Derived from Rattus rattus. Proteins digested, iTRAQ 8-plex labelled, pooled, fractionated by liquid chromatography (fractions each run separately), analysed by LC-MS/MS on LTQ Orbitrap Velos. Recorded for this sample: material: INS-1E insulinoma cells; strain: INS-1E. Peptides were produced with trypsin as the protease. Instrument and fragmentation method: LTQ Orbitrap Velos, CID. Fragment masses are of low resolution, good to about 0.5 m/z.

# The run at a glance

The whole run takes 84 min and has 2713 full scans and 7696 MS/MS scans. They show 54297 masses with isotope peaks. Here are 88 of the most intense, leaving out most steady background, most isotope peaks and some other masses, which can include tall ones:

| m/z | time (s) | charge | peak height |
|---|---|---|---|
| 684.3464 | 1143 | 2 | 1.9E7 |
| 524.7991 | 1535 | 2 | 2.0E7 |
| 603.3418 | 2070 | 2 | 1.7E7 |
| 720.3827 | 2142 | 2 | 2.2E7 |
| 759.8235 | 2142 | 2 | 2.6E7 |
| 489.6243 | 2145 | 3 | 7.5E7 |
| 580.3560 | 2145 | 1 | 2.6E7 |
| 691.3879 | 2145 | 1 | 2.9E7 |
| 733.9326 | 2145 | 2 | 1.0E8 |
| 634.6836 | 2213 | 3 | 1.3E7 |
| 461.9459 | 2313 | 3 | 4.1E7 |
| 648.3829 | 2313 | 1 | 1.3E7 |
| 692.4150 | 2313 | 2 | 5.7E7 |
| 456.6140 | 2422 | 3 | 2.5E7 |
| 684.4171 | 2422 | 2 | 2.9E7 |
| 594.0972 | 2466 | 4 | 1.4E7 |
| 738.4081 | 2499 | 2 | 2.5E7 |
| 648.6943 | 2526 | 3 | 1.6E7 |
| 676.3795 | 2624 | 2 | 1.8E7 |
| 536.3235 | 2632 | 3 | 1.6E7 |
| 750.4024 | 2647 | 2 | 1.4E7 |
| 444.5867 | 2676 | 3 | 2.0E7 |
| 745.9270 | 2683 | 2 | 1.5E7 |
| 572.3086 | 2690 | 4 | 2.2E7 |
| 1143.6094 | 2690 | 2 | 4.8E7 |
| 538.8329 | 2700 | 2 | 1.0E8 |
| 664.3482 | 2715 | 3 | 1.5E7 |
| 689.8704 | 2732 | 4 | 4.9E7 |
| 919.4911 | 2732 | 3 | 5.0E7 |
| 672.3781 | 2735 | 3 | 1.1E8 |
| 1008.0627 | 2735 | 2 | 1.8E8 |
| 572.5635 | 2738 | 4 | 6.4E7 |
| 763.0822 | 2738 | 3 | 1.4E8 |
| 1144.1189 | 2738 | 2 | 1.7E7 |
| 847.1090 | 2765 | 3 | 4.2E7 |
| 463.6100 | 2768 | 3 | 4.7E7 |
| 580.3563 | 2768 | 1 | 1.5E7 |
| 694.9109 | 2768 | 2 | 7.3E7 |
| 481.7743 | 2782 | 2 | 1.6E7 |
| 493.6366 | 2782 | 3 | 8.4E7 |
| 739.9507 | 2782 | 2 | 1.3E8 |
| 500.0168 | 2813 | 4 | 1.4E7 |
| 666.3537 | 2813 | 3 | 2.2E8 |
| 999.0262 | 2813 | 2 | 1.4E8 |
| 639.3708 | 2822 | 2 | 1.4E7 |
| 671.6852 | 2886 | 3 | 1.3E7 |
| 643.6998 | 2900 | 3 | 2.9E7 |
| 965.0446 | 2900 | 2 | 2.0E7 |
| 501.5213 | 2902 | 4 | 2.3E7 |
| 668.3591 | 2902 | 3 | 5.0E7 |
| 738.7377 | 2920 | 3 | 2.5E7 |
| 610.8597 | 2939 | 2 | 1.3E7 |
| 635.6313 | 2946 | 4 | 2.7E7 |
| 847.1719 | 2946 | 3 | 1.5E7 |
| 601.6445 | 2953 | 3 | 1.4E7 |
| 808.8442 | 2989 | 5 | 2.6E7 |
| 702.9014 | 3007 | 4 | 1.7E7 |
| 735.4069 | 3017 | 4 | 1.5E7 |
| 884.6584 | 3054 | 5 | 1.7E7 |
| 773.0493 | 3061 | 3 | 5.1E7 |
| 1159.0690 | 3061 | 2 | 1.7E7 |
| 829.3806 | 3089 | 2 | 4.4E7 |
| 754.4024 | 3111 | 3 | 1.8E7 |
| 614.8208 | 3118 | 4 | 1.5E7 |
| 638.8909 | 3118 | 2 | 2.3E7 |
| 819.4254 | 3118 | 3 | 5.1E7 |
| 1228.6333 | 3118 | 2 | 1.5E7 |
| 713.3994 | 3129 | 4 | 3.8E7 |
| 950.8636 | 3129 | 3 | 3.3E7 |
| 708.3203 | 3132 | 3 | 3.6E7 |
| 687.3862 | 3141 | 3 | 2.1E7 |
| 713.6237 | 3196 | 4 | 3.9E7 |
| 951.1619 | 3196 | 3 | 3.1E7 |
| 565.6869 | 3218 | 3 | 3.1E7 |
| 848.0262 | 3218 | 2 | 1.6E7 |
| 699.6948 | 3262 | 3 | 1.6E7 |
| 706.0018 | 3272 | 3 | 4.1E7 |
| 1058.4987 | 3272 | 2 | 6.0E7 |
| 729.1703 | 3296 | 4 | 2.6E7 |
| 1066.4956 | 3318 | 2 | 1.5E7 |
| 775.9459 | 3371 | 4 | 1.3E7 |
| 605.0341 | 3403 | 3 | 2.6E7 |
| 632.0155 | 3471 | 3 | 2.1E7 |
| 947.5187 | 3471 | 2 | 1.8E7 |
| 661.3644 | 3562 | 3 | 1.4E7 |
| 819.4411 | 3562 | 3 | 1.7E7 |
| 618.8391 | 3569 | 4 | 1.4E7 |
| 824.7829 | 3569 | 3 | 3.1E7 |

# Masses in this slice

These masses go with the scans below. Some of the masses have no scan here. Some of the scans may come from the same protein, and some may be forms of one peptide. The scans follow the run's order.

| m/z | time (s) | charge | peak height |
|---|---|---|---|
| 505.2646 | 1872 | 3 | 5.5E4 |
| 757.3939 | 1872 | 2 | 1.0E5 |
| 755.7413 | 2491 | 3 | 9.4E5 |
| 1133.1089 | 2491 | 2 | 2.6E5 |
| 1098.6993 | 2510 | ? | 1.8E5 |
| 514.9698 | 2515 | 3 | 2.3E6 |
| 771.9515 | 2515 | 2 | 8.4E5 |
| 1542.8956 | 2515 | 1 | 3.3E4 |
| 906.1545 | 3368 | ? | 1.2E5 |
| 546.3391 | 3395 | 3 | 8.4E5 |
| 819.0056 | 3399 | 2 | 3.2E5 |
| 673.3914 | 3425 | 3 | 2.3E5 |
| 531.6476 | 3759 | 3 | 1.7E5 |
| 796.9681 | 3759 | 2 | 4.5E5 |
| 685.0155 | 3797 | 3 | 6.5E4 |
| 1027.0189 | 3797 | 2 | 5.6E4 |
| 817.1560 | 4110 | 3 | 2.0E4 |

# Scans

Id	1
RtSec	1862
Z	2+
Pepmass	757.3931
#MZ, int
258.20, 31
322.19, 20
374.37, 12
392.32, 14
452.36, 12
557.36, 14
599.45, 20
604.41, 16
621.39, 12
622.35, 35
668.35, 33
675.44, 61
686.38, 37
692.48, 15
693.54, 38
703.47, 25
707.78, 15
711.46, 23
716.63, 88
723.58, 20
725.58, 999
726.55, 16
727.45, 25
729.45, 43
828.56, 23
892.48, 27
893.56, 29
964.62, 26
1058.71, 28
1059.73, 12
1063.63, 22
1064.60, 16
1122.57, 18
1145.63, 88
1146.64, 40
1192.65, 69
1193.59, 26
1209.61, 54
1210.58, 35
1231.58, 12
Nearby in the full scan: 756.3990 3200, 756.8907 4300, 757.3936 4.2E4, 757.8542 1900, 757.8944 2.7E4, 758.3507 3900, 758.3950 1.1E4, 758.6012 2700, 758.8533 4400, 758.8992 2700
What it could be:
1) [+304.2054]-STETGLAVEM[+15.9949]R (confidence 0.80)
2) [+304.2054]-STETGIAVEM[+15.9949]R (confidence 0.10)
Mass alone cannot separate the I and L versions.
From: Regulating synaptic membrane exocytosis protein 2 (Rims2, Q9JIS1, Rattus norvegicus) (or a close relative)
Fragment annotation for the first candidate: b9 1192.65 | b3 622.35 | b6 893.56 | y8 892.48 | b9 iso1 1193.59 | b7 964.62 | b8 1063.63 | y2 322.19 | b8 iso1 1064.60

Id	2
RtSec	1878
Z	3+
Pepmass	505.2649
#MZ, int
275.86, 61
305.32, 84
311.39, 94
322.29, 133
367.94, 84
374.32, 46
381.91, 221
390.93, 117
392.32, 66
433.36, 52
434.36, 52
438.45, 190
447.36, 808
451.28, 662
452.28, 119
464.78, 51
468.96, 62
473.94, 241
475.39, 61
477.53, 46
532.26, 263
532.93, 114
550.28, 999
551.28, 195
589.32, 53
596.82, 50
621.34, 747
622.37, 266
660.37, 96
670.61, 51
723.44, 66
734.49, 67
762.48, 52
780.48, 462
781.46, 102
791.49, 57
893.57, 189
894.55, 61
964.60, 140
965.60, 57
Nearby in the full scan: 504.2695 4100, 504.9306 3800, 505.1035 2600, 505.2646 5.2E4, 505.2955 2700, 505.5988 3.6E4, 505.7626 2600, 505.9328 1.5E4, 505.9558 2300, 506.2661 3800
What it could be:
1) [+304.2054]-STETGLAVEM[+15.9949]R (confidence 0.85)
2) [+304.2054]-STETGIAVEM[+15.9949]R (confidence 0.10)
Mass alone cannot separate the I and L versions.
From: Regulating synaptic membrane exocytosis protein 2 (Rims2, Q9JIS1, Rattus norvegicus) (or a close relative)
Fragment annotation for the first candidate: y4 550.28 | y5 621.34 | y3 451.28 | b5 780.48 | b8^2 or y4-H2O 532.26 | b7-H2O^2 473.94 | b5-H2O^2 381.91 | y4 iso1 551.28 | b6-H2O^2 or y8-NH3^2 438.45 | b6 893.57 | b7 964.60 | y2 322.29 | y3 iso1 452.28 | b5^2 390.93 | b5 iso1 781.46 | y5^2 311.39 | y6^2 367.94 | y6 734.49 | b4 723.44 | b1 392.32 | y4^2 275.86 | b6 iso1 894.55 | b2-H2O 475.39 | b7 iso1 965.60 | y7 791.49 | b5-H2O 762.48 | b10^2 670.61 | b9^2 596.82

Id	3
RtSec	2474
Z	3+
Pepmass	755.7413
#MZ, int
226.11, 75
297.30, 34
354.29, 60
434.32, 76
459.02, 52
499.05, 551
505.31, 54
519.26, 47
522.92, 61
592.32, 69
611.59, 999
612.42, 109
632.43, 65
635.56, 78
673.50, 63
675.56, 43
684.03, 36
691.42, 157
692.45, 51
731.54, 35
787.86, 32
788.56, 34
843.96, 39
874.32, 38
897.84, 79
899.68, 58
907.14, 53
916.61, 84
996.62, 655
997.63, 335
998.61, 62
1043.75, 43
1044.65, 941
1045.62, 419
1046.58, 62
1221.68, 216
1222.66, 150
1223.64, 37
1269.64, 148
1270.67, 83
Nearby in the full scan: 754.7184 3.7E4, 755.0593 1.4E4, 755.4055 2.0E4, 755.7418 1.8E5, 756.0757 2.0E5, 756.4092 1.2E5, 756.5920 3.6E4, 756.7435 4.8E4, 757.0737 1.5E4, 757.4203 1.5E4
What it could be:
1) [+304.2054]-EASVGPAQPQPPAVIQESR (confidence 0.99)
From: 2-oxoglutarate dehydrogenase-like, mitochondrial (Ogdhl, D3ZQD3, Rattus norvegicus)
Fragment annotation: y11^2 611.59 | b8 1044.65 | y9 996.62 | y9^2 499.05 | b8 iso1 1045.62 | y9 iso1 997.63 | y11 1221.68 | b4 691.42 | y11 iso1 1222.66 | b10 1269.64 | b7 916.61 | b10 iso1 1270.67 | b10^2 635.56 | b1 434.32 | b3 592.32 | y5 632.43 | b4-H2O 673.50 | y8 899.68 | b2 505.31 | b4 iso1 692.45 | y4 519.26 | b11^2 684.03 | y6 731.54 | y15^2 787.86

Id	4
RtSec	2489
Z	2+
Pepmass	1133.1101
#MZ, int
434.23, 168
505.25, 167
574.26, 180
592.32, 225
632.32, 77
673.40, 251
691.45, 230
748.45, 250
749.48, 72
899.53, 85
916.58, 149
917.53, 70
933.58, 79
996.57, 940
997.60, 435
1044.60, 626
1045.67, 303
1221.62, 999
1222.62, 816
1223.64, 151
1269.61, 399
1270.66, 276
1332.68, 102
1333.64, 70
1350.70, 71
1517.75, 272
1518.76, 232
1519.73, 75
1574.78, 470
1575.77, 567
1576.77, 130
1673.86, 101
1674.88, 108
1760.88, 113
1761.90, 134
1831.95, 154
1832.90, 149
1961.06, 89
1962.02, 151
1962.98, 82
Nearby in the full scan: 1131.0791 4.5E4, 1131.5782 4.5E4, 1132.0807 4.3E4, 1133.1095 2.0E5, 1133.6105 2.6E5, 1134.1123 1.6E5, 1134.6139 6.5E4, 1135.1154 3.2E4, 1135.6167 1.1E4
The same neutral mass as scan 3, in a different charge state and at about the same time. Recurring here: that scan's b3, b4, b8, b10, y5, y8, y9 and y11.
What it could be:
1) [+304.2054]-EASVGPAQPQPPAVIQESR (confidence 0.99)
From: 2-oxoglutarate dehydrogenase-like, mitochondrial (Ogdhl, D3ZQD3, Rattus norvegicus)
Fragment annotation: y11 1221.62 | y9 996.57 | y11 iso1 1222.62 | b8 1044.60 | y15 iso1 1575.77 | y15 1574.78 | y9 iso1 997.60 | b10 1269.61 | b8 iso1 1045.67 | b10 iso1 1270.66 | y14 1517.75 | b4-H2O 673.40 | b5 748.45 | y14 iso1 1518.76 | b4 691.45 | b3 592.32 | b3-H2O 574.26 | b1 434.23 | b2 505.25 | y18 1831.95 | y18 iso1 1832.90 | b7 or y18^2 916.58 | y17 iso1 1761.90 | y17 1760.88 | y16 iso1 1674.88 | y12-NH3 1332.68 | y16 1673.86 | y8 899.53 | y5 632.32 | b5 iso1 749.48 | y12-NH3 iso1 1333.64

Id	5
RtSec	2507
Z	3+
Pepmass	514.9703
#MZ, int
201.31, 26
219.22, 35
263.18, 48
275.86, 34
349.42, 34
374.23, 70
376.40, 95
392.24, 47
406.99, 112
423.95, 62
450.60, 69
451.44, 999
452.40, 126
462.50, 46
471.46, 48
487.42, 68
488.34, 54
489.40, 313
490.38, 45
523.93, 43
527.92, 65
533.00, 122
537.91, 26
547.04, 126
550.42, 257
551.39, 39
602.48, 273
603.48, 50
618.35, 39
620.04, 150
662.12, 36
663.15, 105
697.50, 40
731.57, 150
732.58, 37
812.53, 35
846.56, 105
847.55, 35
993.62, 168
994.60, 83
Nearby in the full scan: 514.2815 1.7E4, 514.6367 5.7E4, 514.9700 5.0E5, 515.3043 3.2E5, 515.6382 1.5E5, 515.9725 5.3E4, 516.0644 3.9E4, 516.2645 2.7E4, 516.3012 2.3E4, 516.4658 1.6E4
What it could be:
1) [+304.2054]-AILEDM[+15.9949]VK[+304.2054] (confidence 0.99)
From: Long-chain-fatty-acid--CoA ligase 1 (Acsl1, P18163, Rattus norvegicus)
Fragment annotation: y1 451.44 | b2 489.40 | b3 602.48 | y2 550.42 | b6 993.62 | b4 731.57 | y1 iso1 452.40 | b7^2 547.04 | y4^2 406.99 | b5 846.56 | b1 376.40 | b6 iso1 994.60 | y6^2 527.92 | b5^2 423.95 | b3 iso1 603.48 | b2 iso1 490.38 | y3 697.50 | y2 iso1 551.39 | b4 iso1 732.58 | b5 iso1 847.55 | y4 812.53 | y2^2 275.86 | y3^2 349.42 | b7-H2O^2 537.91

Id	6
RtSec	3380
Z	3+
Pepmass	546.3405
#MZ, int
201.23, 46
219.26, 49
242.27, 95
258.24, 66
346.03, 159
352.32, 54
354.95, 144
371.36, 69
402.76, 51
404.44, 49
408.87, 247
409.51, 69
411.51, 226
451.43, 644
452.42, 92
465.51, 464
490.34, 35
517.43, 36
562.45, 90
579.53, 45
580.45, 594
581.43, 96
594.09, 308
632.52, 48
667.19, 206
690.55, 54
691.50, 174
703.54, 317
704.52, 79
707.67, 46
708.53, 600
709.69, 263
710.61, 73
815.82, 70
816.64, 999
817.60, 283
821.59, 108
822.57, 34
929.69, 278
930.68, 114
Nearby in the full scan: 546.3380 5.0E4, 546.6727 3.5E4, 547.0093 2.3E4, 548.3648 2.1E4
What it could be:
1) [+304.2054]-VLDAIIQEK[+304.2054] (confidence 0.99)
From: Structural maintenance of chromosomes protein (Smc4, A0A8I5ZMN6, Rattus norvegicus)
Fragment annotation: b5 816.64 | y1 451.43 | y3 708.53 | y2 580.45 | b6^2 465.51 | b4 703.54 | b8^2 594.09 | b5 iso1 817.60 | b6 929.69 | y3 iso1 709.69 | b5^2 408.87 | y4^2 411.51 | y3-NH3 691.50 | y3^2 354.95 | b6 iso1 930.68 | y4 821.59 | y2 iso1 581.43 | y1 iso1 452.42 | y2-H2O 562.45 | b4 iso1 704.52 | b4^2 352.32 | y3-H2O 690.55 | b1 404.44 | b3 632.52 | b2 517.43 | y4 iso1 822.57

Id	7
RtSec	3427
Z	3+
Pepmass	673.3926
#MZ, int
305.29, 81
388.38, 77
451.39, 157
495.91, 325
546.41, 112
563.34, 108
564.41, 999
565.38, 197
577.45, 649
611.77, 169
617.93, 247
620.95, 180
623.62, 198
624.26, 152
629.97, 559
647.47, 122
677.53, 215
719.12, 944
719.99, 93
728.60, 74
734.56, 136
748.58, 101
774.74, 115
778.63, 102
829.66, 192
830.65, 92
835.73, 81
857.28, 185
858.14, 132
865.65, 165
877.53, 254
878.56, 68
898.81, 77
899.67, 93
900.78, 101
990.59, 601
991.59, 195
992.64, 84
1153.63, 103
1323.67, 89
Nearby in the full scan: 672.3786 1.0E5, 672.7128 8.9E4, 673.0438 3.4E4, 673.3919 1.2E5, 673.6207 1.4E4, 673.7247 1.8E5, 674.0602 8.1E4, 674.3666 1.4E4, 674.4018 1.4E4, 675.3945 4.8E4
What it could be:
1) [+304.2054]-SQIDELYSTIK[+304.2054]I (confidence 0.99)
From: Long-chain-fatty-acid--CoA ligase 1 (Acsl1, P18163, Rattus norvegicus)
Fragment annotation: y2 564.41 | b10-H2O^2 719.12 | b7^2 577.45 | b6 990.59 | b6^2 495.91 | b5 877.53 | y3 677.53 | y2 iso1 565.38 | b6 iso1 991.59 | b8^2 620.95 | b8-H2O^2 611.77 | y5 865.65 | y2-H2O 546.41 | b7 1153.63 | y4 778.63 | b4 748.58 | b9-H2O 1323.67 | b5 iso1 878.56

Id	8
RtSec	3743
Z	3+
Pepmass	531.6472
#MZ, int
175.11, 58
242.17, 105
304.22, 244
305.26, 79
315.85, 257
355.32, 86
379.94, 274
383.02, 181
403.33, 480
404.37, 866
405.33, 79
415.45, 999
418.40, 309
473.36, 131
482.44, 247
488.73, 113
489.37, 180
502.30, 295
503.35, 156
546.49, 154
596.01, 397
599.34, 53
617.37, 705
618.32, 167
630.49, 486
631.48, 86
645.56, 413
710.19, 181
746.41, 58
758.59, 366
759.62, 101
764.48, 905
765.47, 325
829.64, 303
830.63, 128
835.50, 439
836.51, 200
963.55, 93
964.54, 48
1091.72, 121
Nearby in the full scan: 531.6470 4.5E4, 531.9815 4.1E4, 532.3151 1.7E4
What it could be:
1) [+304.2054]-VLLQAFDVVER (confidence 0.99)
From: TGF-beta activated kinase 1/MAP3K7 binding protein 1 (Tab1, A0A0U1RRU5, Rattus norvegicus)
Fragment annotation: b5^2 415.45 | y6 764.48 | b1 404.37 | y5 617.37 | b3 630.49 | y3 403.33 | y7 835.50 | b9^2 645.56 | b8^2 596.01 | b4 758.59 | y6 iso1 765.47 | y7^2 418.40 | b5 829.64 | y4 502.30 | b4^2 379.94 | b3^2 315.85 | y8^2 482.44 | y2 304.22 | y7 iso1 836.51 | y6^2 383.02 | b10^2 710.19 | y5 iso1 618.32 | b7^2 546.49 | y8-H2O^2 473.36 | b5 iso1 830.63 | b7 1091.72 | b6^2 488.73 | b4 iso1 759.62 | y8 963.55 | b3 iso1 631.48 | b1 iso1 405.33 | y1 175.11 | y6-H2O 746.41 | y5-H2O 599.34 | y8 iso1 964.54

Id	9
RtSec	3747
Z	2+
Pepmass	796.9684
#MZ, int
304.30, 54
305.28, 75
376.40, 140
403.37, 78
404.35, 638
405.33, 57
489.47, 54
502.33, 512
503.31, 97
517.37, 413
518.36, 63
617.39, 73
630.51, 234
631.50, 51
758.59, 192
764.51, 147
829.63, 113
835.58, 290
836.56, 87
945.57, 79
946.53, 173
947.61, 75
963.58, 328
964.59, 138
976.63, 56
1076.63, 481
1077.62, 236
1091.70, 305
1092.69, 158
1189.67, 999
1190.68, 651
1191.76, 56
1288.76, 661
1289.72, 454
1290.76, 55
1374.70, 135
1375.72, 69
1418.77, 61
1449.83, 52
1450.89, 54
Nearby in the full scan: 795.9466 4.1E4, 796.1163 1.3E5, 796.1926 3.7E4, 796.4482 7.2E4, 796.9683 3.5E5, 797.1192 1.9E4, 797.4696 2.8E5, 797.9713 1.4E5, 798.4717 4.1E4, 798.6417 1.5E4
The same neutral mass as scan 8, in a different charge state and at about the same time. Shared peaks include scan 8's b7, y2, y3, y4, y5, y6, y7 and y8.
What it could be:
1) [+304.2054]-VLLQAFDVVER (confidence 0.99)
From: TGF-beta activated kinase 1/MAP3K7 binding protein 1 (Tab1, A0A0U1RRU5, Rattus norvegicus)
Fragment annotation: y10 1189.67 | b1 404.35 | y4 502.33 | y9 1076.63 | b2 517.37 | y8 963.58 | b7 1091.70 | y7 835.58 | y9 iso1 1077.62 | b3 630.51 | b4 758.59 | y8-NH3 946.53 | b7 iso1 1092.69 | y6 764.51 | a1 376.40 | y8 iso1 964.59 | b5 829.63 | y4 iso1 503.31 | y7 iso1 836.56 | y8-H2O 945.57 | y3 403.37 | y8-NH3 iso1 947.61 | y5 617.39 | b2 iso1 518.36 | b10 1418.77 | b1 iso1 405.33 | b6 976.63 | y2 304.30 | a2 489.47 | b3 iso1 631.50

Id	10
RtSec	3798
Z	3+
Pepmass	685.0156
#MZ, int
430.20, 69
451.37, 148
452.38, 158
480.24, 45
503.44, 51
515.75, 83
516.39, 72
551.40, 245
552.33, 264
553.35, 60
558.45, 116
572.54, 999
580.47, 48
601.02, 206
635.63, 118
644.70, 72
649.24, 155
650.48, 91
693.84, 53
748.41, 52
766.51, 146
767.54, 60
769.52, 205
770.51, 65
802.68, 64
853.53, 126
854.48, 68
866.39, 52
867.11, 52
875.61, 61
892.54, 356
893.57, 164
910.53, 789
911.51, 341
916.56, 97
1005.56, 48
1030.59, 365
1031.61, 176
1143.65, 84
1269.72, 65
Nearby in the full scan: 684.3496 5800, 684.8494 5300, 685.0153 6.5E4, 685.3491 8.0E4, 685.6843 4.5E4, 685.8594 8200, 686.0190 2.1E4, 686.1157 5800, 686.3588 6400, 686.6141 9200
What it could be:
1) [+304.2054]-FVW[+31.9898]FNIGSVDTFER (confidence 0.90)
From: AFG3 (ATPase family gene 3)-like 1 (Afg3l1, A0A8I6GMC1, Rattus norvegicus)
Fragment annotation: b6^2 572.54 | y8 910.53 | b5 1030.59 | y8 iso1 911.51 | y4 552.33 | b2 551.40 | b7^2 601.02 | b3 769.52 | b5 iso1 1031.61 | b1 452.38 | y3 451.37 | y6 766.51 | y7 853.53 | b8-H2O^2 635.63 | b4 916.56 | b6 1143.65 | b8^2 644.70 | y7 iso1 854.48 | b8-H2O 1269.72 | b3 iso1 770.51 | b12^2 875.61 | y4 iso1 553.35 | y6 iso1 767.54 | y6-H2O 748.41 | y9-H2O^2 503.44 | y9-H2O 1005.56

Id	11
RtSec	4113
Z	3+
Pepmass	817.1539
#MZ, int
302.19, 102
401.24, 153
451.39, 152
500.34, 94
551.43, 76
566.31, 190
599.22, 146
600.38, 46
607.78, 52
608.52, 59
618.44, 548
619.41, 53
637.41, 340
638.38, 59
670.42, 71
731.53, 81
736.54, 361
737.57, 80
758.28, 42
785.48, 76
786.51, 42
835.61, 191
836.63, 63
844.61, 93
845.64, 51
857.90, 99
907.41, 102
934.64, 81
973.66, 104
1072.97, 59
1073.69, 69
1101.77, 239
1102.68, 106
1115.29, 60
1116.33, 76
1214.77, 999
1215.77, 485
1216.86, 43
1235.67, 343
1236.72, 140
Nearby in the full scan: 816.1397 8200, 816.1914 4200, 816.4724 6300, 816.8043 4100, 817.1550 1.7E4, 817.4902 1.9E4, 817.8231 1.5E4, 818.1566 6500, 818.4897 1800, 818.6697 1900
What it could be:
1) [+304.2054]-VLTILEQIPGM[+15.9949]VVVADK[+304.2054] (confidence 0.99)
From: Putative phospholipase B-like 2 (Plbd2, Q4QQW8, Rattus norvegicus)
Fragment annotation: b8 1214.77 | b3 or y9^2 618.44 | b8 iso1 1215.77 | y4 736.54 | y9 1235.67 | y3 637.41 | b7 1101.77 | y5 835.61 | y2 566.31 | y1 451.39 | y9 iso1 1236.72 | b7 iso1 1102.68 | b6 973.66 | b14^2 or y14-H2O^2 907.41 | b13^2 857.90 | b2-NH3 500.34 | b5 844.61 | b4 731.53 | y6 934.64 | y4 iso1 737.57 | b7^2 551.43 | a7 1073.69 | y5 iso1 836.63 | y3 iso1 638.38 | b8^2 607.78 | b5 iso1 845.64

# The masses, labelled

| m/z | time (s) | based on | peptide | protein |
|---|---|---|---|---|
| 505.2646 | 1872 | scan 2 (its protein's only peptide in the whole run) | [+304.2054]-STETGLAVEM[+15.9949]R | Rims2 (or a close relative) (rests on one peptide) |
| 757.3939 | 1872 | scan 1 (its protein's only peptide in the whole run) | [+304.2054]-STETGLAVEM[+15.9949]R (I or L uncertain) | Rims2 (or a close relative) (rests on one peptide) |
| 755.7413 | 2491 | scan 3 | [+304.2054]-EASVGPAQPQPPAVIQESR | Ogdhl |
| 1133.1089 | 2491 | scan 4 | [+304.2054]-EASVGPAQPQPPAVIQESR | Ogdhl |
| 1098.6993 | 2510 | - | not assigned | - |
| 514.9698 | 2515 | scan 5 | [+304.2054]-AILEDM[+15.9949]VK[+304.2054] | Acsl1 |
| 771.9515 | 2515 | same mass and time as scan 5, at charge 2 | [+304.2054]-AILEDM[+15.9949]VK[+304.2054] | Acsl1 |
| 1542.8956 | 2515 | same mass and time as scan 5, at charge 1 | [+304.2054]-AILEDM[+15.9949]VK[+304.2054] | Acsl1 |
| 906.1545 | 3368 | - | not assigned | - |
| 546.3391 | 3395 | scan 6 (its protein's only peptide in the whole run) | [+304.2054]-VLDAIIQEK[+304.2054] | Smc4 (rests on one peptide) |
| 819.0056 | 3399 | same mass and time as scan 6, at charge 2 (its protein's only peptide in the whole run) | [+304.2054]-VLDAIIQEK[+304.2054] | Smc4 (rests on one peptide) |
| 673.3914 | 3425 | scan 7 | [+304.2054]-SQIDELYSTIK[+304.2054]I | Acsl1 |
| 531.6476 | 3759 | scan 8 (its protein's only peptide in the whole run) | [+304.2054]-VLLQAFDVVER | Tab1 (rests on one peptide) |
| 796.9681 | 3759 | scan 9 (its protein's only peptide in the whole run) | [+304.2054]-VLLQAFDVVER | Tab1 (rests on one peptide) |
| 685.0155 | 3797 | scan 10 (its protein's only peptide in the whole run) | [+304.2054]-FVW[+31.9898]FNIGSVDTFER | Afg3l1 (rests on one peptide) |
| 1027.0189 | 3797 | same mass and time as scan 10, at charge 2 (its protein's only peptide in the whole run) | [+304.2054]-FVW[+31.9898]FNIGSVDTFER | Afg3l1 (rests on one peptide) |
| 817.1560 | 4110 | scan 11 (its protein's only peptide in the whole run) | [+304.2054]-VLTILEQIPGM[+15.9949]VVVADK[+304.2054] | Plbd2 (rests on one peptide) |

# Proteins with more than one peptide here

- Scans 5 and 7: 2 peptides of Long-chain-fatty-acid--CoA ligase 1 (Acsl1, P18163, Rattus norvegicus). These scans cover residues 634-641 and 688-699 of its 699 residues.